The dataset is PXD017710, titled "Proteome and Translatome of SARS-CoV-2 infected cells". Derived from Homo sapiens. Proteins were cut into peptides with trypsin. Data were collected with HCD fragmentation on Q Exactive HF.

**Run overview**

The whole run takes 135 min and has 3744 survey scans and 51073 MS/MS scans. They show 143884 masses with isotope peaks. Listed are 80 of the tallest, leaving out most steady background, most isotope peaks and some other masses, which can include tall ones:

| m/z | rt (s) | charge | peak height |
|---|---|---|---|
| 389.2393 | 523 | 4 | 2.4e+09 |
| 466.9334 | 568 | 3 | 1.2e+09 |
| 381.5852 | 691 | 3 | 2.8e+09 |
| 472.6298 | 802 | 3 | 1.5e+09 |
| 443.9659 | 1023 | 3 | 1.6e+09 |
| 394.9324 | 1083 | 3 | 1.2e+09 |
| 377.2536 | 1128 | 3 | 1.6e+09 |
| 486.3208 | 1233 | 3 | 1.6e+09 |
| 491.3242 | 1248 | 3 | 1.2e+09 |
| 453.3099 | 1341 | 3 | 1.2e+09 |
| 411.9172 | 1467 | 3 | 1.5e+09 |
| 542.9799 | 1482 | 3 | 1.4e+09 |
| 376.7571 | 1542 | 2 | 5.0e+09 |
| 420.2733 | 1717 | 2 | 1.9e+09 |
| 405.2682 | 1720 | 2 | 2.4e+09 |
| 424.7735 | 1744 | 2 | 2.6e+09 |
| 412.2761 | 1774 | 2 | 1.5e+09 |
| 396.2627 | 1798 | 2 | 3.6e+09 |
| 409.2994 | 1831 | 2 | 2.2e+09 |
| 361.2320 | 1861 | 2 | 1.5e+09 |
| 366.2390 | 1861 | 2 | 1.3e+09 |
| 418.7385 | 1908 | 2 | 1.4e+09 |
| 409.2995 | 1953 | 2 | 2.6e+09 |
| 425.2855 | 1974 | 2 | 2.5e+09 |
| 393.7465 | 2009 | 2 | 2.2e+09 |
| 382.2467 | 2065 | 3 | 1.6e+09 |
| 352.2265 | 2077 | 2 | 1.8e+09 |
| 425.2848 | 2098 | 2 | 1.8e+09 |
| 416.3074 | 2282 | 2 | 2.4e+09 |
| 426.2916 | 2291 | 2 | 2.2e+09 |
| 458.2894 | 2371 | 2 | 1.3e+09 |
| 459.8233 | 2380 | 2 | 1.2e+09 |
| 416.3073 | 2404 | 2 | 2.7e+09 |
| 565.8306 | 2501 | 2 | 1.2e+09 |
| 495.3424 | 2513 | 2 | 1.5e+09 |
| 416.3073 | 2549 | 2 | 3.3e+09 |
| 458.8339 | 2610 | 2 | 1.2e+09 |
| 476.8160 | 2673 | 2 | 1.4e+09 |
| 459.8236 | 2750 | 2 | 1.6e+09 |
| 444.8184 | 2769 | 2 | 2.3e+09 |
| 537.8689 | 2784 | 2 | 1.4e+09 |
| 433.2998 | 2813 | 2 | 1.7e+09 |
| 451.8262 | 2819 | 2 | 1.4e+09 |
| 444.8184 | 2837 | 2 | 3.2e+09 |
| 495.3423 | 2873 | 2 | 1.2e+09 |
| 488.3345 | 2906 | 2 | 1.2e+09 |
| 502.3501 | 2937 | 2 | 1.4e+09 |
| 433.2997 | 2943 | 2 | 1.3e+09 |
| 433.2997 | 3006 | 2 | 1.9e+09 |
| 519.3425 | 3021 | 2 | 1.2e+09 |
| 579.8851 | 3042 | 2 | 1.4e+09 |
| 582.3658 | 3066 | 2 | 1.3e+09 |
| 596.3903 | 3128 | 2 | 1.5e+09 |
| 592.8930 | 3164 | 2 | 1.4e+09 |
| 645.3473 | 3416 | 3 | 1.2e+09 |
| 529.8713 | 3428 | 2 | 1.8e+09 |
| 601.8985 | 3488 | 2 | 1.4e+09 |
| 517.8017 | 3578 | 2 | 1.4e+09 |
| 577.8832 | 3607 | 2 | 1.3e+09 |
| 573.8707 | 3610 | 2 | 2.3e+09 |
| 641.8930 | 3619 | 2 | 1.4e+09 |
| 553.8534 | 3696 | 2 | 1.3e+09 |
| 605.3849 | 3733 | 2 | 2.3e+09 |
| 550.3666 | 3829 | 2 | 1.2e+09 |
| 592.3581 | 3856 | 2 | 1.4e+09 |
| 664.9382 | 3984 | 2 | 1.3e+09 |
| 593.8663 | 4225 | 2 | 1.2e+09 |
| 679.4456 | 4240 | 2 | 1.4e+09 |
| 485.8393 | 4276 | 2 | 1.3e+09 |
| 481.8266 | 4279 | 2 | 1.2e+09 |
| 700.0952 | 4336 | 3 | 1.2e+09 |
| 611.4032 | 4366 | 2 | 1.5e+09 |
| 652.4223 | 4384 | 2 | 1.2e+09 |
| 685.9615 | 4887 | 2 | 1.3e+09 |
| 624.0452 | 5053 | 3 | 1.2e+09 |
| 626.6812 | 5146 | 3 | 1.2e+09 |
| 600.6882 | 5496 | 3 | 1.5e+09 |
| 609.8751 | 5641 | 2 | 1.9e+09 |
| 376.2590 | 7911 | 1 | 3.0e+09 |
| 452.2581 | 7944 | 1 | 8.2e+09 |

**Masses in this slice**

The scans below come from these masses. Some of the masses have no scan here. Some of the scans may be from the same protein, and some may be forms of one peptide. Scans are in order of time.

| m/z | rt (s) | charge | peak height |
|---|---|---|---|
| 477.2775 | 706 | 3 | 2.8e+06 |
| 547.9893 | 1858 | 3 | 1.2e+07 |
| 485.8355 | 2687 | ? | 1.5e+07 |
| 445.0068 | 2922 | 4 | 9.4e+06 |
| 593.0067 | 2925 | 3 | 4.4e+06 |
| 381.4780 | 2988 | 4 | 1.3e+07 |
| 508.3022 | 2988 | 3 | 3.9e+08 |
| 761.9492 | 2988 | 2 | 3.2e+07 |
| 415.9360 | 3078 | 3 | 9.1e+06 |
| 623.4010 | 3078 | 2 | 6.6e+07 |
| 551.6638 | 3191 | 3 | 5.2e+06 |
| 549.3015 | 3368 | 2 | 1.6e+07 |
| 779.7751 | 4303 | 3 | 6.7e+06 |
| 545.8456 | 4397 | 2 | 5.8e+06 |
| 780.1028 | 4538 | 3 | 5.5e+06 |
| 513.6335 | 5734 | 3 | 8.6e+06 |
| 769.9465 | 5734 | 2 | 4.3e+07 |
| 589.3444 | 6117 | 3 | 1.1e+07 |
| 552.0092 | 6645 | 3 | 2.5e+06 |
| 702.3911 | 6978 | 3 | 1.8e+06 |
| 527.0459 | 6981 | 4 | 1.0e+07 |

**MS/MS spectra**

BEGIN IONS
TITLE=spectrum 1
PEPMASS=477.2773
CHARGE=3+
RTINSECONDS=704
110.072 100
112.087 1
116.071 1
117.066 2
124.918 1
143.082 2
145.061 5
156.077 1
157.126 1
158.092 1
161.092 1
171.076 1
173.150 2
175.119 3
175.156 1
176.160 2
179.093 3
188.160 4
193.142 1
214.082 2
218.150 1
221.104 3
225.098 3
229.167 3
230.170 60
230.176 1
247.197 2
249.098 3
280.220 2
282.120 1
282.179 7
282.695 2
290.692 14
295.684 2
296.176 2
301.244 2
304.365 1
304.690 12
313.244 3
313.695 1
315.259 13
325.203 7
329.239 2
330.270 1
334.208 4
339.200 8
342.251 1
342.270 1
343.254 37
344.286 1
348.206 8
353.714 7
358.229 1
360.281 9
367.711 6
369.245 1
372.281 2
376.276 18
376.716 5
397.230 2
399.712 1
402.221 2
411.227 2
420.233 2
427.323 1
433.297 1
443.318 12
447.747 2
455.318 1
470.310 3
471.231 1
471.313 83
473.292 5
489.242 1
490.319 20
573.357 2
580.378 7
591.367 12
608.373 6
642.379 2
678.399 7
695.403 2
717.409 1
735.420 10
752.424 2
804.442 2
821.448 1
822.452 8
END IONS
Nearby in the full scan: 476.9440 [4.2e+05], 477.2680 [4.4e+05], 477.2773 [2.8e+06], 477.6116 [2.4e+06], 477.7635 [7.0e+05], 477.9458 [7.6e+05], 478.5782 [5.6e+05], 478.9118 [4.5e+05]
Peptide call: [+229.1629]-LQHSGSTNK[+229.1629]
Est. probability: 99%
Alternative assignments: n/a
Source protein: Probable helicase with zinc finger domain (HELZ, P42694)
Fragment assignments:
| m/z | ion |
|---|---|
| 110.072 | Imm-H |
| 117.066 | internal SG-CO |
| 145.061 | internal SG |
| 225.098 | internal HS |
| 230.170 | intact tag |
| 282.120 | internal HSG |
| 295.684 | b3-H2O++ |
| 296.176 | b3-NH3++ |
| 304.690 | b3++ |
| 315.259 | a1+ |
| 339.200 | b4-H2O++ |
| 343.254 | b1+ |
| 348.206 | b4++ |
| 367.711 | b5-H2O++ |
| 376.276 | y1+ |
| 376.716 | b5++ |
| 411.227 | b6-H2O++ |
| 420.233 | b6++ |
| 443.318 | a2+ |
| 471.313 | b2+ |
| 473.292 | y2-NH3+ |
| 490.319 | y2+ |
| 573.357 | y3-H2O+ |
| 580.378 | a3+ |
| 591.367 | y3+ |
| 608.373 | b3+ |
| 678.399 | y4+ |
| 695.403 | b4+ |
| 717.409 | y5-H2O+ |
| 735.420 | y5+ |
| 752.424 | b5+ |
| 804.442 | y6-H2O+ |
| 821.448 | b6-H2O+ |
| 822.452 | y6+ |

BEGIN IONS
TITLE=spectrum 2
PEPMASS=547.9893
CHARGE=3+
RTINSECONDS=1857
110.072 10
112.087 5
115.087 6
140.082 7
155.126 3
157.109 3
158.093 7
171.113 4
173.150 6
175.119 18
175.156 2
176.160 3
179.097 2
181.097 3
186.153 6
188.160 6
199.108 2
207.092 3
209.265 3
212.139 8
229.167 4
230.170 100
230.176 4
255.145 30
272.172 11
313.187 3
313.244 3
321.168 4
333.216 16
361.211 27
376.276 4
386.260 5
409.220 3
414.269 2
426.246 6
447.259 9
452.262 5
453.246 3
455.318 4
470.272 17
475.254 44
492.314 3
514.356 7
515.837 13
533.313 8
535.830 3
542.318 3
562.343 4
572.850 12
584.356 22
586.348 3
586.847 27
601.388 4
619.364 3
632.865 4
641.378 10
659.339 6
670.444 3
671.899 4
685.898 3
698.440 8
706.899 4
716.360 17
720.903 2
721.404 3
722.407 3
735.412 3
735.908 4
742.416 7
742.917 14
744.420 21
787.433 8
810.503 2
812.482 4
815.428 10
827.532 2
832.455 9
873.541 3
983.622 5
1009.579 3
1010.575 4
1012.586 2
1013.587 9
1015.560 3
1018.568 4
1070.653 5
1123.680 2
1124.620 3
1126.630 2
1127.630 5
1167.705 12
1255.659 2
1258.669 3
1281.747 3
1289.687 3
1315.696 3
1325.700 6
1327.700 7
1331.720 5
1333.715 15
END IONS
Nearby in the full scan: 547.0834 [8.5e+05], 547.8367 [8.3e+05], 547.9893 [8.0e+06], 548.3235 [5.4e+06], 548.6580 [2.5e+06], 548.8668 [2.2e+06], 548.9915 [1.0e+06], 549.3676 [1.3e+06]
Peptide call: [+229.1629]-MNPSGVK[+229.1629]PTPR
Est. probability: 99%
Alternative assignments: n/a
Source protein: Kelch domain-containing protein 4 (KLHDC4, Q8TBB5)
Fragment assignments:
| m/z | ion |
|---|---|
| 112.087 | Imm-R-NH3 |
| 157.109 | y1-H2O+ |
| 158.093 | y1-NH3+ |
| 171.113 | internal PT-CO |
| 175.119 | y1+ |
| 181.097 | internal PT-H2O |
| 199.108 | internal PT |
| 230.170 | intact tag |
| 255.145 | y2-NH3+ |
| 272.172 | y2+ |
| 333.216 | a1+ |
| 361.211 | b1+ |
| 414.269 | y5++ |
| 447.259 | a2+ |
| 452.262 | y4-H2O+ |
| 453.246 | y4-NH3+ |
| 455.318 | internal K[+229.1629]P |
| 470.272 | y4+ |
| 475.254 | b2+ |
| 492.314 | y7++ |
| 514.356 | internal GVK[+229.1629] |
| 535.830 | y8++ |
| 542.318 | prec-NH3+++ |
| 584.356 | y9++ |
| 586.847 | b7++ |
| 601.388 | internal SGVK[+229.1629] |
| 632.865 | y10-NH3++ |
| 641.378 | y10++ |
| 659.339 | b4+ |
| 685.898 | b9++ |
| 698.440 | internal PSGVK[+229.1629] |
| 716.360 | b5+ |
| 787.433 | a6+ |
| 810.503 | y5-NH3+ |
| 815.428 | b6+ |
| 827.532 | y5+ |
| 983.622 | y7+ |
| 1070.653 | y8+ |
| 1167.705 | y9+ |
| 1281.747 | y10+ |

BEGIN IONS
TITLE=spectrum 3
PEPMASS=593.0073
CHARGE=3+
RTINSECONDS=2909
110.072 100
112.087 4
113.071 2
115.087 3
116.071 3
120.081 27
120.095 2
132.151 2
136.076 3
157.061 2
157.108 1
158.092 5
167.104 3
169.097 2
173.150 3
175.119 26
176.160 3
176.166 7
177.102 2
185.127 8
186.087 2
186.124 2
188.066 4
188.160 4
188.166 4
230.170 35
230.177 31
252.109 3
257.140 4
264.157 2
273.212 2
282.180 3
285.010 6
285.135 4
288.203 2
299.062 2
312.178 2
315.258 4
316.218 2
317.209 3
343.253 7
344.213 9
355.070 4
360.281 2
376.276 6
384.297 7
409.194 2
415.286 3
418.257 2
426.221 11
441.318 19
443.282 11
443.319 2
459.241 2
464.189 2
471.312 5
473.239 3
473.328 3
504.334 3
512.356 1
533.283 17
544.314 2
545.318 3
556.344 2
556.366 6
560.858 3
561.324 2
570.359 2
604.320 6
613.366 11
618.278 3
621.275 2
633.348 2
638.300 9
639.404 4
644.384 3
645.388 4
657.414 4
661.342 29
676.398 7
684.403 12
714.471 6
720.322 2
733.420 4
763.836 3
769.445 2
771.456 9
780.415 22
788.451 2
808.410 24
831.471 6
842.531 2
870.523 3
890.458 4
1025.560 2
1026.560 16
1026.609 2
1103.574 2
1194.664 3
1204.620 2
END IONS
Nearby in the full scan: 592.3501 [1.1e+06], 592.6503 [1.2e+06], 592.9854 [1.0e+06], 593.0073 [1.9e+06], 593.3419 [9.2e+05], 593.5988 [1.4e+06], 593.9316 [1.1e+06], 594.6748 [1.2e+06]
Peptide call: [+229.1629]-NVLTNVLRPDNHR
Est. probability: 99%
Alternative assignments: n/a
Source protein: Partitioning defective 6 homolog beta (PARD6B, Q9BYG5)
Fragment assignments:
| m/z | ion |
|---|---|
| 110.072 | Imm-H |
| 112.087 | Imm-R-NH3 |
| 157.108 | y1-H2O+ |
| 158.092 | y1-NH3+ |
| 175.119 | y1+ |
| 230.170 | intact tag |
| 312.178 | y2+ |
| 316.218 | a1+ |
| 344.213 | b1+ |
| 409.194 | y3-NH3+ |
| 415.286 | a2+ |
| 426.221 | y3+ |
| 443.282 | b2+ |
| 464.189 | internal PDNH |
| 556.366 | b3+ |
| 570.359 | b8++ |
| 621.275 | y5-NH3+ |
| 638.300 | y5+ |
| 639.404 | b4-H2O+ |
| 657.414 | b4+ |
| 676.398 | b10++ |
| 733.420 | b11++ |
| 771.456 | b5+ |
| 842.531 | a6+ |
| 870.523 | b6+ |
| 890.458 | y7-NH3+ |
| 1103.574 | y9-NH3+ |
| 1204.620 | y10-NH3+ |

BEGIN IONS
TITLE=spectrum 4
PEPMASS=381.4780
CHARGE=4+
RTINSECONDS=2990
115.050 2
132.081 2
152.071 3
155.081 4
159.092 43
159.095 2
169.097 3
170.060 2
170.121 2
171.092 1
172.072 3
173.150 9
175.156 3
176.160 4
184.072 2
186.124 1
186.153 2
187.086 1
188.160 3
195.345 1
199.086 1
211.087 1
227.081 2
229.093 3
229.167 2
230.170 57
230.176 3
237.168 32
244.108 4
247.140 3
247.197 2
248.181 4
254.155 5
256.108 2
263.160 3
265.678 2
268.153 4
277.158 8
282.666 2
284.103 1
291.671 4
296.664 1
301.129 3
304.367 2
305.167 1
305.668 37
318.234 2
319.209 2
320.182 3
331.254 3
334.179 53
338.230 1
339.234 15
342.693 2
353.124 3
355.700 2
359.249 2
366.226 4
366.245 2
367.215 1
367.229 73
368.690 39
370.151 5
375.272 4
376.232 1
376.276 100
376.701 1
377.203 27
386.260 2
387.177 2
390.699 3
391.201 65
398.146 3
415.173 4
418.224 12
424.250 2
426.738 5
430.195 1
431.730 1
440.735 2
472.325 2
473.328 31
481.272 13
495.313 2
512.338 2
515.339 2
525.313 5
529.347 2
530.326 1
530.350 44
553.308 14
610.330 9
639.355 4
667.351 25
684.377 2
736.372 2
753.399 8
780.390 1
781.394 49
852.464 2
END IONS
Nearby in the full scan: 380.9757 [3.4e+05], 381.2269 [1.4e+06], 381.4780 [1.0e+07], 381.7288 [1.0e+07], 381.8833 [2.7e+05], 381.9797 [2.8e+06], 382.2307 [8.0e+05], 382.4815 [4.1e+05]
Peptide call: [+229.1629]-HWGGNVLGPK[+229.1629]
Est. probability: 99%
Alternative assignments: n/a
Source protein: Large ribosomal subunit protein eL8 (RPL7A, P62424)
Fragment assignments:
| m/z | ion |
|---|---|
| 115.050 | internal GG |
| 155.081 | internal GP |
| 159.092 | Imm-W |
| 172.072 | internal GN |
| 229.093 | internal GGN |
| 230.170 | intact tag |
| 237.168 | y2++ |
| 244.108 | internal WG |
| 265.678 | y3++ |
| 268.153 | b2-H2O++ |
| 277.158 | b2++ |
| 296.664 | b3-H2O++ |
| 301.129 | internal WGG |
| 305.668 | b3++ |
| 334.179 | b4++ |
| 339.234 | a1+ |
| 359.249 | y1-NH3+ |
| 367.229 | b1+ |
| 376.276 | y1+ |
| 391.201 | b5++ |
| 415.173 | internal WGGN |
| 431.730 | b6-H2O++ |
| 440.735 | b6++ |
| 473.328 | y2+ |
| 512.338 | y3-H2O+ |
| 525.313 | a2+ |
| 530.350 | y3+ |
| 553.308 | b2+ |
| 610.330 | b3+ |
| 639.355 | a4+ |
| 667.351 | b4+ |
| 753.399 | a5+ |
| 781.394 | b5+ |

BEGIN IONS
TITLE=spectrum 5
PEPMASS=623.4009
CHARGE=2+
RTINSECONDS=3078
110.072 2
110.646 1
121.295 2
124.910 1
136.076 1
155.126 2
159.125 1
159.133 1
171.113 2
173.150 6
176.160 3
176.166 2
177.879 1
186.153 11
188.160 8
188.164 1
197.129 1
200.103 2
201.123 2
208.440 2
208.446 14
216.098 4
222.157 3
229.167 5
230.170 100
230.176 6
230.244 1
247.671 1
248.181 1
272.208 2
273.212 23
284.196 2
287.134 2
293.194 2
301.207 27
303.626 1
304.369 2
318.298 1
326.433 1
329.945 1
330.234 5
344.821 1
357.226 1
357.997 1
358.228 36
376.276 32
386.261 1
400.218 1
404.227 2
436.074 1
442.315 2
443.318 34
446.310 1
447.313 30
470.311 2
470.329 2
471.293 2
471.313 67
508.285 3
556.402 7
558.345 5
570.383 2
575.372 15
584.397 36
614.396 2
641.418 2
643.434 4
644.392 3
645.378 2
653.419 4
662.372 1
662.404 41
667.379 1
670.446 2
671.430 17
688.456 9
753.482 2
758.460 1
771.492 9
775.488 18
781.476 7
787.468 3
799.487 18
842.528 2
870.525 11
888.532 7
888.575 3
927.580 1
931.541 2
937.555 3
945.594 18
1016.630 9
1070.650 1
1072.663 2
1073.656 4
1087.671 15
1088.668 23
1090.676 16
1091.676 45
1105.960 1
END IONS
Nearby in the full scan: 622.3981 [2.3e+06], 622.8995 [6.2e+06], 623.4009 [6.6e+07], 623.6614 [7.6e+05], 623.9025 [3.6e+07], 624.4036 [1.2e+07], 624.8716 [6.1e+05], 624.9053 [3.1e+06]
Peptide call: [+229.1629]-AGLLSQAK[+229.1629]
Est. probability: 99%
Alternative assignments: n/a
Source protein: Exosome complex component MTR3 (EXOSC6, Q5RKV6)
Fragment assignments:
| m/z | ion |
|---|---|
| 171.113 | internal GL |
| 200.103 | internal QA |
| 201.123 | internal LS |
| 216.098 | internal SQ |
| 230.170 | intact tag |
| 273.212 | a1+ |
| 284.196 | internal GLL |
| 287.134 | internal SQA |
| 301.207 | b1+ |
| 330.234 | a2+ |
| 358.228 | b2+ |
| 376.276 | y1+ |
| 400.218 | internal LSQA |
| 443.318 | a3+ |
| 447.313 | y2+ |
| 471.313 | b3+ |
| 556.402 | a4+ |
| 558.345 | y3-NH3+ |
| 575.372 | y3+ |
| 584.397 | b4+ |
| 614.396 | prec-H2O++ |
| 643.434 | a5+ |
| 644.392 | y4-H2O+ |
| 645.378 | y4-NH3+ |
| 653.419 | b5-H2O+ |
| 662.404 | y4+ |
| 671.430 | b5+ |
| 758.460 | y5-NH3+ |
| 771.492 | a6+ |
| 775.488 | y5+ |
| 781.476 | b6-H2O+ |
| 799.487 | b6+ |
| 842.528 | a7+ |
| 870.525 | b7+ |
| 888.575 | y6+ |
| 927.580 | y7-H2O+ |
| 945.594 | y7+ |

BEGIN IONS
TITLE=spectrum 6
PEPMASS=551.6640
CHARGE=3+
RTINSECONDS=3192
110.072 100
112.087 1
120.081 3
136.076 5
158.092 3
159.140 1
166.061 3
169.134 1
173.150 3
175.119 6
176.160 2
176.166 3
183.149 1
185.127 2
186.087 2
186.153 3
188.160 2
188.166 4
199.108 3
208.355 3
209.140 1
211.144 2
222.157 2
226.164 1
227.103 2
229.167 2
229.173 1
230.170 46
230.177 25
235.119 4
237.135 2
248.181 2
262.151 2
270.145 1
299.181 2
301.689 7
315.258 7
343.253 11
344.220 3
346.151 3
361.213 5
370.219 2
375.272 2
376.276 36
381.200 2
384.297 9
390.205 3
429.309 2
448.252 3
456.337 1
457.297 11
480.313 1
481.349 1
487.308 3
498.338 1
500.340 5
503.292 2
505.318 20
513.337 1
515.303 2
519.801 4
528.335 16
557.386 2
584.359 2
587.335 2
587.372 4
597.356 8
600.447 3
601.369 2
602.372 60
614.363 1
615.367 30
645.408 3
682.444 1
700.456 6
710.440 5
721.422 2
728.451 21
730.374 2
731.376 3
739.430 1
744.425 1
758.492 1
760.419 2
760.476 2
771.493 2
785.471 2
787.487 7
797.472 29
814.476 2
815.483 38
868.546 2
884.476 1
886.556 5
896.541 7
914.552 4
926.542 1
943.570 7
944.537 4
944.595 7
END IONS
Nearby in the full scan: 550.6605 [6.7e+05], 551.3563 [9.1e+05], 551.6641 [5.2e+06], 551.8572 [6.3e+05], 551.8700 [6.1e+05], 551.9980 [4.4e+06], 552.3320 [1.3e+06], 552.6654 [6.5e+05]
Peptide call: [+229.1629]-LNASLSVHPEK[+229.1629]
Est. probability: 99%
Alternative assignments: n/a
Source protein: Kelch domain-containing protein 4 (KLHDC4, Q8TBB5)
Fragment assignments:
| m/z | ion |
|---|---|
| 110.072 | Imm-H |
| 158.092 | internal NA-CO |
| 186.087 | internal NA |
| 199.108 | internal PE-CO |
| 209.140 | internal VH-CO |
| 227.103 | internal PE |
| 230.170 | intact tag |
| 235.119 | internal HP |
| 237.135 | internal VH |
| 301.689 | y3++ |
| 315.258 | a1+ |
| 343.253 | b1+ |
| 361.213 | y4-H2O++ |
| 370.219 | y4++ |
| 376.276 | y1+ |
| 457.297 | b2+ |
| 487.308 | y2-H2O+ |
| 500.340 | a3+ |
| 505.318 | y2+ |
| 528.335 | b3+ |
| 584.359 | y3-H2O+ |
| 587.372 | a4+ |
| 597.356 | b4-H2O+ |
| 602.372 | y3+ |
| 615.367 | b4+ |
| 700.456 | a5+ |
| 710.440 | b5-H2O+ |
| 721.422 | y4-H2O+ |
| 728.451 | b5+ |
| 739.430 | y4+ |
| 787.487 | a6+ |
| 797.472 | b6-H2O+ |
| 815.483 | b6+ |
| 886.556 | a7+ |
| 896.541 | b7-H2O+ |
| 914.552 | b7+ |

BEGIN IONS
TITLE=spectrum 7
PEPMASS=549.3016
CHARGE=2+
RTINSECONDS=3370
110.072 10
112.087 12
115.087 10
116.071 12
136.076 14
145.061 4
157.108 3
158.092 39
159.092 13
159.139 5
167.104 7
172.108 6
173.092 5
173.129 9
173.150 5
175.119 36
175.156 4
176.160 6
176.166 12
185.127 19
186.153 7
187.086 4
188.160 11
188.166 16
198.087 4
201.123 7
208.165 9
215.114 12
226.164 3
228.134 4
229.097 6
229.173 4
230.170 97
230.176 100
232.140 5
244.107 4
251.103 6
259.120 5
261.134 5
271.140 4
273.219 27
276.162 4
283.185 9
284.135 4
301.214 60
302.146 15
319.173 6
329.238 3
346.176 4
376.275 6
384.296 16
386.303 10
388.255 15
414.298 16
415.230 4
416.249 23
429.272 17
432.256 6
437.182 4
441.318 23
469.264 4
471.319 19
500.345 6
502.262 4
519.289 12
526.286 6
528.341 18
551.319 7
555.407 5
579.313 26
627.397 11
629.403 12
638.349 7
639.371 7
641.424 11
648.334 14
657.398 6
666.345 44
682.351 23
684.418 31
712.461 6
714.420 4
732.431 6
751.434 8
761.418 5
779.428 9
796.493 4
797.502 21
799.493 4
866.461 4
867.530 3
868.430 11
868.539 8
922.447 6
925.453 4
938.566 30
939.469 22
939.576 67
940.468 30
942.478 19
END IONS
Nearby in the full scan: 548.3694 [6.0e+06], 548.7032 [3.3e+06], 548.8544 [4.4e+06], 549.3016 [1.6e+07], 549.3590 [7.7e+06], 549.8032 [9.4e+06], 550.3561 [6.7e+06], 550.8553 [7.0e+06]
Peptide call: [+229.1629]-WYSLSGR
Est. probability: 99%
Alternative assignments: n/a
Source protein: Toll-interacting protein (TOLLIP, Q9H0E2)
Fragment assignments:
| m/z | ion |
|---|---|
| 112.087 | Imm-R-NH3 |
| 136.076 | Imm-Y |
| 157.108 | y1-H2O+ |
| 158.092 | y1-NH3+ |
| 159.092 | Imm-W |
| 175.119 | y1+ |
| 215.114 | y2-NH3+ |
| 230.170 | intact tag |
| 232.140 | y2+ |
| 302.146 | y3-NH3+ |
| 319.173 | y3+ |
| 388.255 | a1+ |
| 415.230 | y4-NH3+ |
| 416.249 | b1+ |
| 432.256 | y4+ |
| 502.262 | y5-NH3+ |
| 519.289 | y5+ |
| 551.319 | a2+ |
| 579.313 | b2+ |
| 638.349 | a3+ |
| 648.334 | b3-H2O+ |
| 666.345 | b3+ |
| 682.351 | y6+ |
| 751.434 | a4+ |
| 761.418 | b4-H2O+ |
| 779.428 | b4+ |
| 866.461 | b5+ |

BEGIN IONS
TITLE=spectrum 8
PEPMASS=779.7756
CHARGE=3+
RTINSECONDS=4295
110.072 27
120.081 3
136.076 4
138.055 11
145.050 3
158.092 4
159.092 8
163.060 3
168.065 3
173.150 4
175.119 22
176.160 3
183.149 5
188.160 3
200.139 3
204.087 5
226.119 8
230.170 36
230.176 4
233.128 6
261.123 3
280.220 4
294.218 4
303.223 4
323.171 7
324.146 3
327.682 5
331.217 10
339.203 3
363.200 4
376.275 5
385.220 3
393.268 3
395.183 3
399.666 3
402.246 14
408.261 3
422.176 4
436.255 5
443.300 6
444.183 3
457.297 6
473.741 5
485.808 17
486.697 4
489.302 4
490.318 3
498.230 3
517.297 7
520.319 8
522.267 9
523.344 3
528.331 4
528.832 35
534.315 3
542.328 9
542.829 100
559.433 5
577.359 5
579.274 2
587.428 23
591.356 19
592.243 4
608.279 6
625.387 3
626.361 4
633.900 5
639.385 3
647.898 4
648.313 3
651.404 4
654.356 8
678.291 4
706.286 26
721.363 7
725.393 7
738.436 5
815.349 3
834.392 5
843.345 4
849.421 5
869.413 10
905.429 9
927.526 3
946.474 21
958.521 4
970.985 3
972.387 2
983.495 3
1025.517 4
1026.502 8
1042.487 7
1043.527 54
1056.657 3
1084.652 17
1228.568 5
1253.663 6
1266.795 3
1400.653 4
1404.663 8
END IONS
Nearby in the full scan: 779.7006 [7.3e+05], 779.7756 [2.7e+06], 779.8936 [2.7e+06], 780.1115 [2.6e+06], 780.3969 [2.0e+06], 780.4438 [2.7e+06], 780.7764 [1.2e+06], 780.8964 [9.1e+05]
Peptide call: [+229.1629]-K[+229.1629]PTQGNPLPPQIFNGDR
Est. probability: 99%
Alternative assignments: n/a
Source protein: SH3 domain-binding glutamic acid-rich-like protein 2 (SH3BGRL2, Q9UJC5)
Fragment assignments:
| m/z | ion |
|---|---|
| 120.081 | Imm-F |
| 158.092 | y1-NH3+ |
| 175.119 | y1+ |
| 226.119 | internal PQ |
| 230.170 | intact tag |
| 294.218 | b1++ |
| 323.171 | internal PPQ |
| 339.203 | internal PQI |
| 393.268 | b3++ |
| 436.255 | internal LPPQ |
| 444.183 | y4-NH3+ |
| 457.297 | b4++ |
| 473.741 | y8++ |
| 485.808 | b5++ |
| 498.230 | internal PTQGN |
| 522.267 | y9++ |
| 534.315 | b6-NH3++ |
| 542.829 | b6++ |
| 559.433 | a1+ |
| 587.428 | b1+ |
| 591.356 | b7++ |
| 608.279 | y5+ |
| 639.385 | b8-NH3++ |
| 647.898 | b8++ |
| 721.363 | y6+ |
| 849.421 | y7+ |
| 946.474 | y8+ |
| 1025.517 | y9-H2O+ |
| 1026.502 | y9-NH3+ |
| 1043.527 | y9+ |
| 1056.657 | a6+ |
| 1084.652 | b6+ |
| 1253.663 | y11+ |

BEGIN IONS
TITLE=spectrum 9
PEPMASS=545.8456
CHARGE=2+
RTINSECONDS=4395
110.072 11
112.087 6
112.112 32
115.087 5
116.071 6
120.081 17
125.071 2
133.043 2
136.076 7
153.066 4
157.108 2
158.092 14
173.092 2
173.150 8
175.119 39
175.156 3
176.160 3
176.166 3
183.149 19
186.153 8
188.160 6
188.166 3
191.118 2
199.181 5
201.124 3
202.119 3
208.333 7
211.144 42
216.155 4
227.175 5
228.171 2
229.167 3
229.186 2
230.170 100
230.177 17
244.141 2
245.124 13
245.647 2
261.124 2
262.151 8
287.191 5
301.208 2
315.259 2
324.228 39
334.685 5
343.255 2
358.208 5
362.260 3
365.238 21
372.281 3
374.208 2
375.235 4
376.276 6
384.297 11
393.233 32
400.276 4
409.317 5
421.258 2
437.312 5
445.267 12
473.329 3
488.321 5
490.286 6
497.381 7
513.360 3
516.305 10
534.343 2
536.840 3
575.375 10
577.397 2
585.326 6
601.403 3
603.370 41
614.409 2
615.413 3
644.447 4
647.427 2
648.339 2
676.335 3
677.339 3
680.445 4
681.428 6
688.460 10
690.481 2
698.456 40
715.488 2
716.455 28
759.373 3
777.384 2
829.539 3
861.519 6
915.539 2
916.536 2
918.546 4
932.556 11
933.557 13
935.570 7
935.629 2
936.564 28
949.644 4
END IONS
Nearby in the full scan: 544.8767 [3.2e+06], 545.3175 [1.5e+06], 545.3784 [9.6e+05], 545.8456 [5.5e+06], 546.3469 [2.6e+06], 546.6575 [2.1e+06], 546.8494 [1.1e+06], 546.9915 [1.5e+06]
Peptide call: [+229.1629]-YPLLISR
Est. probability: 99%
Alternative assignments: n/a
Source protein: Rho guanine nucleotide exchange factor 2 (ARHGEF2, Q92974)
Fragment assignments:
| m/z | ion |
|---|---|
| 112.087 | Imm-R-NH3 |
| 136.076 | Imm-Y |
| 157.108 | y1-H2O+ |
| 158.092 | y1-NH3+ |
| 175.119 | y1+ |
| 230.170 | intact tag |
| 244.141 | y2-H2O+ |
| 245.124 | y2-NH3+ |
| 262.151 | y2+ |
| 301.208 | y5++ |
| 324.228 | internal PLL |
| 358.208 | y3-NH3+ |
| 365.238 | a1+ |
| 375.235 | y3+ |
| 393.233 | b1+ |
| 437.312 | internal PLLI |
| 488.321 | y4+ |
| 490.286 | b2+ |
| 536.840 | prec-H2O++ |
| 575.375 | a3+ |
| 601.403 | y5+ |
| 603.370 | b3+ |
| 680.445 | y6-H2O+ |
| 681.428 | y6-NH3+ |
| 688.460 | a4+ |
| 698.456 | y6+ |
| 716.455 | b4+ |
| 829.539 | b5+ |

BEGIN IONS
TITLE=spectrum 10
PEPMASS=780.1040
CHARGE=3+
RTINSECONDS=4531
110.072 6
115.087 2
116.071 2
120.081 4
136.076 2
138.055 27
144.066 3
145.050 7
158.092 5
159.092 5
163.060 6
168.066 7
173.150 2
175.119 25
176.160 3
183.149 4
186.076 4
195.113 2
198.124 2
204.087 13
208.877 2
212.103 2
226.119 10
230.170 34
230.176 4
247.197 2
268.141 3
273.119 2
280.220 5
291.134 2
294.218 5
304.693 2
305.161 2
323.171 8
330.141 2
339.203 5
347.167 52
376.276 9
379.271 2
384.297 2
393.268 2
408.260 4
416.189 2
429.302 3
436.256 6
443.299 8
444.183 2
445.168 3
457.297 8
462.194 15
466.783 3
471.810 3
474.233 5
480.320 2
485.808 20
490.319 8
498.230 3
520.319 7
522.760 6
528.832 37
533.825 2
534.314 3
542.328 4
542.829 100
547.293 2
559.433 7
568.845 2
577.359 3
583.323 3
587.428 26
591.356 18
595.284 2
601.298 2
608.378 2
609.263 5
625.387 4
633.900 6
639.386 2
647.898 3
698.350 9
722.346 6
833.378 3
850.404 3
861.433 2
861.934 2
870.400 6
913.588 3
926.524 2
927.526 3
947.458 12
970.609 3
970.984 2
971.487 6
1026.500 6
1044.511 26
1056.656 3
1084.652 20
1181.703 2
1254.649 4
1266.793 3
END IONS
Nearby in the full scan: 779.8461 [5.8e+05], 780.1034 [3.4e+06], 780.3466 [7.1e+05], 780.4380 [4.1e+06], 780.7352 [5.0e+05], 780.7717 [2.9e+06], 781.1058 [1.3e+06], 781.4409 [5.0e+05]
Compared with scan 8, the neutral mass is about 0.99 Da heavier. Recurring here: that scan's b3++, b4++, b5++, b6+, b6++, b7++, b8++ and y1+. Shifted by that mass, divided by the ion's charge: scan 8's y5+ to 609.263, y6+ to 722.346, y7+ to 850.404, y8+ to 947.458, y8++ to 474.233.
Peptide call: [+229.1629]-K[+229.1629]PTQGNPLPPQIFN[+0.9840]GDR
Est. probability: 99%
Alternative assignments: n/a
Source protein: SH3 domain-binding glutamic acid-rich-like protein 2 (SH3BGRL2, Q9UJC5)
Fragment assignments:
| m/z | ion |
|---|---|
| 120.081 | Imm-F |
| 158.092 | y1-NH3+ |
| 175.119 | y1+ |
| 195.113 | internal PP |
| 198.124 | internal PQ-CO |
| 212.103 | internal NP |
| 226.119 | internal PQ |
| 230.170 | intact tag |
| 273.119 | y2-NH3+ |
| 294.218 | b1++ |
| 323.171 | internal PPQ |
| 330.141 | y3-NH3+ |
| 339.203 | internal PQI |
| 347.167 | y3+ |
| 393.268 | b3++ |
| 436.256 | internal LPPQ |
| 444.183 | y4-H2O+ |
| 445.168 | y4-NH3+ |
| 457.297 | b4++ |
| 462.194 | y4+ |
| 474.233 | y8++ |
| 485.808 | b5++ |
| 498.230 | internal PTQGN |
| 522.760 | y9++ |
| 533.825 | b6-H2O++ |
| 534.314 | b6-NH3++ |
| 542.829 | b6++ |
| 559.433 | a1+ |
| 583.323 | internal PPQIF |
| 587.428 | b1+ |
| 591.356 | b7++ |
| 595.284 | internal PTQGNP |
| 601.298 | internal PQIFN[+0.9840] |
| 609.263 | y5+ |
| 639.386 | b8-NH3++ |
| 647.898 | b8++ |
| 698.350 | internal PPQIFN[+0.9840] |
| 722.346 | y6+ |
| 833.378 | y7-NH3+ |
| 850.404 | y7+ |
| 913.588 | b4+ |
| 947.458 | y8+ |
| 970.609 | b5+ |
| 1026.500 | y9-H2O+ |
| 1044.511 | y9+ |
| 1056.656 | a6+ |
| 1084.652 | b6+ |
| 1181.703 | b7+ |
| 1254.649 | y11+ |

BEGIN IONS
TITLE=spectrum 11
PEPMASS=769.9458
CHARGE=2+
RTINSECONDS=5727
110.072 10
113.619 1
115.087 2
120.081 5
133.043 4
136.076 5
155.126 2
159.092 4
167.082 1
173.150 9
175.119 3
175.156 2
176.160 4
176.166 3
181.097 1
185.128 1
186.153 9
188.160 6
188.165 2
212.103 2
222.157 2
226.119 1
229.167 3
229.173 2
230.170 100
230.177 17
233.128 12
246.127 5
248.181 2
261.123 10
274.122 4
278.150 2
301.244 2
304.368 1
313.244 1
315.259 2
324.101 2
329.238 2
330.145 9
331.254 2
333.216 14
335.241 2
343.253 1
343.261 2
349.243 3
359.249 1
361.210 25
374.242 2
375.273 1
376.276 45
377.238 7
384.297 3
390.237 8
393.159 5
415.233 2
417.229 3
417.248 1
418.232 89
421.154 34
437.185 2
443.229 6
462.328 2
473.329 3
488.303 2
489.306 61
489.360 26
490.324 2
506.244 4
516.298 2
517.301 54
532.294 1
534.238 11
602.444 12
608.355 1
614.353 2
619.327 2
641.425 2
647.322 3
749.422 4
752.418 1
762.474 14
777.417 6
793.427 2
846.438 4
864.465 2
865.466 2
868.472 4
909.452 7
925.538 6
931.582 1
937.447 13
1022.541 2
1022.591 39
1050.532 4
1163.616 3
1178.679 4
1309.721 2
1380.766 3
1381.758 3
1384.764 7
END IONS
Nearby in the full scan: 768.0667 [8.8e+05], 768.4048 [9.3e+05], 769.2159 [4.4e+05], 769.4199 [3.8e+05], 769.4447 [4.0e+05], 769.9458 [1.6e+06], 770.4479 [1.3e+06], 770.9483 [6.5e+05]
Peptide call: [+229.1629]-MGVPYC[+57.0215]IIK[+229.1629]
Est. probability: 99%
Alternative assignments: n/a
Source protein: Large ribosomal subunit protein eL8 (RPL7A, P62424)
Fragment assignments:
| m/z | ion |
|---|---|
| 133.043 | Imm-C(cam) |
| 136.076 | Imm-Y |
| 230.170 | intact tag |
| 233.128 | internal PY-CO |
| 246.127 | internal C[+57.0215]I-CO |
| 261.123 | internal PY |
| 274.122 | internal C[+57.0215]I |
| 324.101 | internal YC[+57.0215] |
| 333.216 | a1+ |
| 359.249 | y1-NH3+ |
| 361.210 | b1+ |
| 376.276 | y1+ |
| 390.237 | a2+ |
| 418.232 | b2+ |
| 421.154 | internal PYC[+57.0215] |
| 437.185 | internal YC[+57.0215]I |
| 489.306 | a3+ |
| 489.360 | y2+ |
| 517.301 | b3+ |
| 534.238 | internal PYC[+57.0215]I |
| 602.444 | y3+ |
| 614.353 | b4+ |
| 647.322 | internal PYC[+57.0215]II |
| 749.422 | a5+ |
| 762.474 | y4+ |
| 777.417 | b5+ |
| 909.452 | a6+ |
| 925.538 | y5+ |
| 937.447 | b6+ |
| 1022.541 | a7+ |
| 1022.591 | y6+ |
| 1050.532 | b7+ |
| 1163.616 | b8+ |
| 1178.679 | y8+ |

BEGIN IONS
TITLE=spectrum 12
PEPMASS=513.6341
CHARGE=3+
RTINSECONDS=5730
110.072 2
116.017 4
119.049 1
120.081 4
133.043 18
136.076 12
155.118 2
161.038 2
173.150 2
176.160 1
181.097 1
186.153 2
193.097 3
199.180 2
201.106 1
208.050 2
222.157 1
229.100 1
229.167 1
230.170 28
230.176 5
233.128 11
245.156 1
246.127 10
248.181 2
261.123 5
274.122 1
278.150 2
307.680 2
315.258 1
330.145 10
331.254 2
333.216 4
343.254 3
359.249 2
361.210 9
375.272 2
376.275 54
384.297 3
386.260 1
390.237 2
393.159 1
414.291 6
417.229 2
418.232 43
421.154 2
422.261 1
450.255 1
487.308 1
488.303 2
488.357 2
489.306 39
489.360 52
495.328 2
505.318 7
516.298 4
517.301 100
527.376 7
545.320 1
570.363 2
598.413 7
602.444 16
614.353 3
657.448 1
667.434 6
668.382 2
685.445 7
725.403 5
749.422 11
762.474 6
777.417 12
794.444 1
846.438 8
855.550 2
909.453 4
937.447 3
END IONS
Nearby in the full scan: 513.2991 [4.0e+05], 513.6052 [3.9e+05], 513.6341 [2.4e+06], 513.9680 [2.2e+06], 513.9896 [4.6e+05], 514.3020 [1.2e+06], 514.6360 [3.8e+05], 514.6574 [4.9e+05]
Same neutral mass as scan 11, at another charge and at about the same time. Shared peaks include that scan's b3+, b4+, b5+, b6+, y1+, y2+, y3+ and y4+.
Peptide call: [+229.1629]-MGVPYC[+57.0215]IIK[+229.1629]
Est. probability: 99%
Alternative assignments: n/a
Source protein: Large ribosomal subunit protein eL8 (RPL7A, P62424)
Fragment assignments:
| m/z | ion |
|---|---|
| 133.043 | Imm-C(cam) |
| 136.076 | Imm-Y |
| 230.170 | intact tag |
| 233.128 | internal PY-CO |
| 246.127 | internal C[+57.0215]I-CO |
| 261.123 | internal PY |
| 274.122 | internal C[+57.0215]I |
| 333.216 | a1+ |
| 359.249 | y1-NH3+ |
| 361.210 | b1+ |
| 376.275 | y1+ |
| 390.237 | a2+ |
| 418.232 | b2+ |
| 421.154 | internal PYC[+57.0215] |
| 489.306 | a3+ |
| 489.360 | y2+ |
| 517.301 | b3+ |
| 602.444 | y3+ |
| 614.353 | b4+ |
| 749.422 | a5+ |
| 762.474 | y4+ |
| 777.417 | b5+ |
| 909.453 | a6+ |
| 937.447 | b6+ |

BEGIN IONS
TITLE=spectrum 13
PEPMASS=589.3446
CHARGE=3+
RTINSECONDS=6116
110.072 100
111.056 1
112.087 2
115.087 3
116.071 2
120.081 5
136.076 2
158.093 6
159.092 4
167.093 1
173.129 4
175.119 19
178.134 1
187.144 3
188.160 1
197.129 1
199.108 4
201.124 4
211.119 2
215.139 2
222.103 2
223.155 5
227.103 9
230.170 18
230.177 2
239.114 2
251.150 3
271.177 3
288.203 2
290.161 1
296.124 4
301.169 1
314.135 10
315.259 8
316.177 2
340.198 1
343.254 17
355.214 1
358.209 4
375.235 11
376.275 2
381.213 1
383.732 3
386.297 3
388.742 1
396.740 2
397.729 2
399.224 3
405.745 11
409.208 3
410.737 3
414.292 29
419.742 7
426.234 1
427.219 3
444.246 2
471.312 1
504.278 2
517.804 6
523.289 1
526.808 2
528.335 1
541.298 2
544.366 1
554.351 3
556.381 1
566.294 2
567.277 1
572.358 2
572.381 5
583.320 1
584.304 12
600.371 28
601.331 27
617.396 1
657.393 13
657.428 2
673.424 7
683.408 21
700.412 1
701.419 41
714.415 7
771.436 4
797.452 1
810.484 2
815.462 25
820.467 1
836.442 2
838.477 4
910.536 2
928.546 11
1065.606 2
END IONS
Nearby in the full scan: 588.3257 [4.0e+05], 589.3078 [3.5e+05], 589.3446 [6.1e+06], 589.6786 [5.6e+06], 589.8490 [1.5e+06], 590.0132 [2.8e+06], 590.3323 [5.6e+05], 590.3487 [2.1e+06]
Peptide call: [+229.1629]-IAWTHITIPESLR
Est. probability: 99%
Alternative assignments: n/a
Source protein: Toll-interacting protein (TOLLIP, Q9H0E2)
Fragment assignments:
| m/z | ion |
|---|---|
| 110.072 | Imm-H |
| 112.087 | Imm-R-NH3 |
| 158.093 | y1-NH3+ |
| 159.092 | Imm-W |
| 173.129 | internal SL-CO |
| 175.119 | y1+ |
| 187.144 | internal IT-CO |
| 197.129 | internal IT-H2O |
| 199.108 | internal PE-CO |
| 201.124 | internal SL |
| 211.119 | internal TH-CO |
| 215.139 | internal IT |
| 223.155 | internal HI-CO |
| 227.103 | internal PE |
| 230.170 | intact tag |
| 239.114 | internal TH |
| 251.150 | internal HI |
| 271.177 | y2-NH3+ |
| 288.203 | y2+ |
| 296.124 | internal PES-H2O |
| 301.169 | y5++ |
| 314.135 | internal PES |
| 315.259 | a1+ |
| 343.254 | b1+ |
| 358.209 | y3-NH3+ |
| 375.235 | y3+ |
| 386.297 | a2+ |
| 410.737 | b5-H2O++ |
| 414.292 | b2+ |
| 419.742 | b5++ |
| 427.219 | internal IPES |
| 504.278 | y4+ |
| 517.804 | b7-H2O++ |
| 526.808 | b7++ |
| 572.381 | a3+ |
| 583.320 | y5-H2O+ |
| 584.304 | y5-NH3+ |
| 600.371 | b3+ |
| 601.331 | y5+ |
| 673.424 | a4+ |
| 683.408 | b4-H2O+ |
| 701.419 | b4+ |
| 714.415 | y6+ |
| 797.452 | y7-H2O+ |
| 810.484 | a5+ |
| 815.462 | y7+ |
| 820.467 | b5-H2O+ |
| 838.477 | b5+ |
| 910.536 | y8-H2O+ |
| 928.546 | y8+ |
| 1065.606 | y9+ |

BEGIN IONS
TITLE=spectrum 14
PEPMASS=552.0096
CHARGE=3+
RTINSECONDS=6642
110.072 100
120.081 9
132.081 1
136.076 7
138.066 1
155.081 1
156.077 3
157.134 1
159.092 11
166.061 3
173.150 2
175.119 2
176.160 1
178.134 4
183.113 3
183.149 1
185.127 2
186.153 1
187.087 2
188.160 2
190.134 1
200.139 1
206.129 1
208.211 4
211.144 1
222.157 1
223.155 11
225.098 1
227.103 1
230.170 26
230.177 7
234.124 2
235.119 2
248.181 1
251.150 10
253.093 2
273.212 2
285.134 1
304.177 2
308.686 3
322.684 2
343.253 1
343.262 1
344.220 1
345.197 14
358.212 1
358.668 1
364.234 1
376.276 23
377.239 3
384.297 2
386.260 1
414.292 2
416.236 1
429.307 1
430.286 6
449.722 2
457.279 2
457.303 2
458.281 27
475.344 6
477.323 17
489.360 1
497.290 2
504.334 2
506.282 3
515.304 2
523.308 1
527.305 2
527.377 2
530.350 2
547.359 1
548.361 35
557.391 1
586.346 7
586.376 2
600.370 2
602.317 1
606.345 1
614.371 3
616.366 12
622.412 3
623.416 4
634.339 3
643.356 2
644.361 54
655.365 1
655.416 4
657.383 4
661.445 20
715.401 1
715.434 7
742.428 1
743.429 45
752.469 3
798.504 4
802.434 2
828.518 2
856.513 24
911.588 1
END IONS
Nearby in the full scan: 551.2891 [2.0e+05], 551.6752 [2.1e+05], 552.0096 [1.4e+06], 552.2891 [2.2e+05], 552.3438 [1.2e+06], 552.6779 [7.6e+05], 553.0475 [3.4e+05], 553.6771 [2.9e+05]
Peptide call: [+229.1629]-DLWVLHLATK[+229.1629]
Est. probability: 99%
Alternative assignments: n/a
Source protein: Kelch domain-containing protein 4 (KLHDC4, Q8TBB5)
Fragment assignments:
| m/z | ion |
|---|---|
| 110.072 | Imm-H |
| 157.134 | internal LA-CO |
| 159.092 | Imm-W |
| 185.127 | internal LA |
| 223.155 | internal LH-CO |
| 230.170 | intact tag |
| 251.150 | internal LH |
| 345.197 | b1+ |
| 364.234 | internal LHL |
| 376.276 | y1+ |
| 430.286 | a2+ |
| 458.281 | b2+ |
| 477.323 | y2+ |
| 497.290 | b6++ |
| 530.350 | y3-H2O+ |
| 548.361 | y3+ |
| 616.366 | a3+ |
| 644.361 | b3+ |
| 655.416 | y9++ |
| 661.445 | y4+ |
| 715.434 | a4+ |
| 743.429 | b4+ |
| 798.504 | y5+ |
| 828.518 | a5+ |
| 856.513 | b5+ |
| 911.588 | y6+ |

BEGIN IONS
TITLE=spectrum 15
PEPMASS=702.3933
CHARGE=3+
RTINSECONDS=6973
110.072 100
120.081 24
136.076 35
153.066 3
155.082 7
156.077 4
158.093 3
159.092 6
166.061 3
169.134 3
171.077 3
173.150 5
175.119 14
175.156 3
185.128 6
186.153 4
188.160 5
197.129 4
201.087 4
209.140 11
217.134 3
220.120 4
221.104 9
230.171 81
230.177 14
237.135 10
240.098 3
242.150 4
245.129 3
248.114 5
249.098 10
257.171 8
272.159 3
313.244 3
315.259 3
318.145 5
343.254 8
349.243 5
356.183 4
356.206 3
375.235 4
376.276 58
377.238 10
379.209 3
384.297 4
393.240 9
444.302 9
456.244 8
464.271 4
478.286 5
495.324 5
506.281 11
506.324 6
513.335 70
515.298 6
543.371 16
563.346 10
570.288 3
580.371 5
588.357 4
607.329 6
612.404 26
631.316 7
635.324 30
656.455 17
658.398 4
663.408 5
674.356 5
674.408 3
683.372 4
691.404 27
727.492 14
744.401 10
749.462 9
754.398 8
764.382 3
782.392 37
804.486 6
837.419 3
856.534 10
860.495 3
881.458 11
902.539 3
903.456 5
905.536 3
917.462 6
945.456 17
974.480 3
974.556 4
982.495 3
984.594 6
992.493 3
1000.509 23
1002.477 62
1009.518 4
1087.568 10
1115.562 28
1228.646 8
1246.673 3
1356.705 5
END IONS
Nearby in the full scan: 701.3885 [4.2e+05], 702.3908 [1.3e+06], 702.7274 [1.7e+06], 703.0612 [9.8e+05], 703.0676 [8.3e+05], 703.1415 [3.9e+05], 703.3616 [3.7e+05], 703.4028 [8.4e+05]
Peptide call: [+229.1629]-FEEFYGLLQHVHK[+229.1629]
Est. probability: 99%
Alternative assignments: n/a
Source protein: Partitioning defective 6 homolog beta (PARD6B, Q9BYG5)
Fragment assignments:
| m/z | ion |
|---|---|
| 110.072 | Imm-H |
| 120.081 | Imm-F |
| 136.076 | Imm-Y |
| 209.140 | internal HV-CO |
| 230.171 | intact tag |
| 237.135 | internal HV |
| 242.150 | internal LQ |
| 257.171 | y2++ |
| 349.243 | a1+ |
| 375.235 | y4++ |
| 376.276 | y1+ |
| 377.238 | b1+ |
| 379.209 | internal LQH |
| 478.286 | a2+ |
| 495.324 | y2-H2O+ |
| 506.281 | b2+ |
| 513.335 | y2+ |
| 607.329 | a3+ |
| 612.404 | y3+ |
| 635.324 | b3+ |
| 749.462 | y4+ |
| 754.398 | a4+ |
| 764.382 | b4-H2O+ |
| 782.392 | b4+ |
| 860.495 | y5-NH3+ |
| 917.462 | a5+ |
| 945.456 | b5+ |
| 974.480 | a6+ |
| 1002.477 | b6+ |
| 1087.568 | a7+ |
| 1115.562 | b7+ |
| 1228.646 | b8+ |
| 1356.705 | b9+ |

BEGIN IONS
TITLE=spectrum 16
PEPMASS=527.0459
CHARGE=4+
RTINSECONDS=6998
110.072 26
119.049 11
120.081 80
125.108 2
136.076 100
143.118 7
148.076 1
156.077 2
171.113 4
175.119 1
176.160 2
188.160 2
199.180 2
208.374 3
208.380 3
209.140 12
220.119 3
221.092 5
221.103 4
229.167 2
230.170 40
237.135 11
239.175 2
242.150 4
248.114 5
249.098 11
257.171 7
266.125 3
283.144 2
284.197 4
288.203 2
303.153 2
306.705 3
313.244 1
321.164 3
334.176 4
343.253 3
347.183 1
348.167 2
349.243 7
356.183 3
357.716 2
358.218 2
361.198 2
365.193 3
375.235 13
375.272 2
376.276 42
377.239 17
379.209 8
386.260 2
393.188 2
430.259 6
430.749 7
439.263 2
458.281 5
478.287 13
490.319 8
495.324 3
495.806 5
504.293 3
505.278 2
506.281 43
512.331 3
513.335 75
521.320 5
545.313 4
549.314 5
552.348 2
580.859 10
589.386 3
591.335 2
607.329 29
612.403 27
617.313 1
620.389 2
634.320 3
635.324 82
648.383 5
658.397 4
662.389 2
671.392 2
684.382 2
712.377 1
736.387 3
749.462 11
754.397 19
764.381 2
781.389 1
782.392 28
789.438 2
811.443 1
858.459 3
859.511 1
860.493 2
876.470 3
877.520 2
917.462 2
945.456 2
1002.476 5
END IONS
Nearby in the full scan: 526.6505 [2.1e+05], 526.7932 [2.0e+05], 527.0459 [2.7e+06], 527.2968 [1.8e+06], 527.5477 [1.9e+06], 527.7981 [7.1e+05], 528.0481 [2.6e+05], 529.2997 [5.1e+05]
Same neutral mass as scan 15, in a different charge state and at about the same time. Shared peaks include scan 15's b5+, b6+, y1+, y2+, y2++, y3+, y4+ and y4++.
Peptide call: [+229.1629]-FEEFYGLLQHVHK[+229.1629]
Est. probability: 99%
Alternative assignments: n/a
Source protein: Partitioning defective 6 homolog beta (PARD6B, Q9BYG5)
Fragment assignments:
| m/z | ion |
|---|---|
| 110.072 | Imm-H |
| 120.081 | Imm-F |
| 136.076 | Imm-Y |
| 143.118 | internal GL-CO |
| 171.113 | internal GL |
| 209.140 | internal HV-CO |
| 221.092 | internal YG |
| 230.170 | intact tag |
| 237.135 | internal HV |
| 242.150 | internal LQ |
| 257.171 | y2++ |
| 266.125 | internal QH |
| 284.197 | internal GLL |
| 306.705 | y3++ |
| 334.176 | internal YGL |
| 349.243 | a1+ |
| 365.193 | internal QHV |
| 375.235 | y4++ |
| 376.276 | y1+ |
| 377.239 | b1+ |
| 379.209 | internal LQH |
| 430.749 | y5-NH3++ |
| 439.263 | y5++ |
| 478.287 | a2+ |
| 495.324 | y2-H2O+ |
| 495.806 | y6++ |
| 506.281 | b2+ |
| 513.335 | y2+ |
| 552.348 | y7++ |
| 580.859 | y8++ |
| 607.329 | a3+ |
| 612.403 | y3+ |
| 617.313 | b3-H2O+ |
| 635.324 | b3+ |
| 662.389 | y9++ |
| 749.462 | y4+ |
| 754.397 | a4+ |
| 764.381 | b4-H2O+ |
| 782.392 | b4+ |
| 860.493 | y5-NH3+ |
| 877.520 | y5+ |
| 917.462 | a5+ |
| 945.456 | b5+ |
| 1002.476 | b6+ |

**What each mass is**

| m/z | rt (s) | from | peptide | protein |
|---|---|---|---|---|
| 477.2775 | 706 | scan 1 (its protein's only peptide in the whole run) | [+229.1629]-LQHSGSTNK[+229.1629] | HELZ (rests on one peptide) |
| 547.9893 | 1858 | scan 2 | [+229.1629]-MNPSGVK[+229.1629]PTPR | KLHDC4 |
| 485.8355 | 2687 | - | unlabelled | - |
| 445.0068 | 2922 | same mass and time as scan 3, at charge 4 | [+229.1629]-NVLTNVLRPDNHR | PARD6B |
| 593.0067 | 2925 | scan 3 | [+229.1629]-NVLTNVLRPDNHR | PARD6B |
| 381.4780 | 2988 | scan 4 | [+229.1629]-HWGGNVLGPK[+229.1629] | RPL7A |
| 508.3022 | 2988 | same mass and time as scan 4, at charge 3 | [+229.1629]-HWGGNVLGPK[+229.1629] | RPL7A |
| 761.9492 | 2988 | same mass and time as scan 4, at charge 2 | [+229.1629]-HWGGNVLGPK[+229.1629] | RPL7A |
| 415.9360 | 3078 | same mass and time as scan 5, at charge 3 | [+229.1629]-AGLLSQAK[+229.1629] | EXOSC6 |
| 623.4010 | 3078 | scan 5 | [+229.1629]-AGLLSQAK[+229.1629] | EXOSC6 |
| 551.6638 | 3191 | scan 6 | [+229.1629]-LNASLSVHPEK[+229.1629] | KLHDC4 |
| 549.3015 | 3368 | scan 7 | [+229.1629]-WYSLSGR | TOLLIP |
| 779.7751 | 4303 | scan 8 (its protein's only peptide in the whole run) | [+229.1629]-K[+229.1629]PTQGNPLPPQIFNGDR | SH3BGRL2 (rests on one peptide) |
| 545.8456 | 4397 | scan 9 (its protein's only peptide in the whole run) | [+229.1629]-YPLLISR | ARHGEF2 (rests on one peptide) |
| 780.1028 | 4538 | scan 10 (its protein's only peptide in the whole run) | [+229.1629]-K[+229.1629]PTQGNPLPPQIFN[+0.9840]GDR | SH3BGRL2 (rests on one peptide) |
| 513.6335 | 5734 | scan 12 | [+229.1629]-MGVPYC[+57.0215]IIK[+229.1629] | RPL7A |
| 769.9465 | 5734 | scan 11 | [+229.1629]-MGVPYC[+57.0215]IIK[+229.1629] | RPL7A |
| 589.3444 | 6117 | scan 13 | [+229.1629]-IAWTHITIPESLR | TOLLIP |
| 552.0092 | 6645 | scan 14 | [+229.1629]-DLWVLHLATK[+229.1629] | KLHDC4 |
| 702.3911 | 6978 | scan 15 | [+229.1629]-FEEFYGLLQHVHK[+229.1629] | PARD6B |
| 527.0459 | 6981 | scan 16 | [+229.1629]-FEEFYGLLQHVHK[+229.1629] | PARD6B |

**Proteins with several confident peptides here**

- Scans 2, 6 and 14: 3 peptides of Kelch domain-containing protein 4 (KLHDC4, Q8TBB5). These scans cover residues 65-75, 154-163 and 286-296 of its 520 residues.
- Scans 3, 15 and 16: 2 peptides of Partitioning defective 6 homolog beta (PARD6B, Q9BYG5). These scans cover residues 40-52 and 114-126 of its 372 residues.
- Scans 4, 11 and 12: 2 peptides of Large ribosomal subunit protein eL8 (RPL7A, P62424). These scans cover residues 177-185 and 236-245 of its 266 residues.
- Scans 7 and 13: 2 peptides of Toll-interacting protein (TOLLIP, Q9H0E2). These scans cover residues 131-143 and 151-157 of its 274 residues.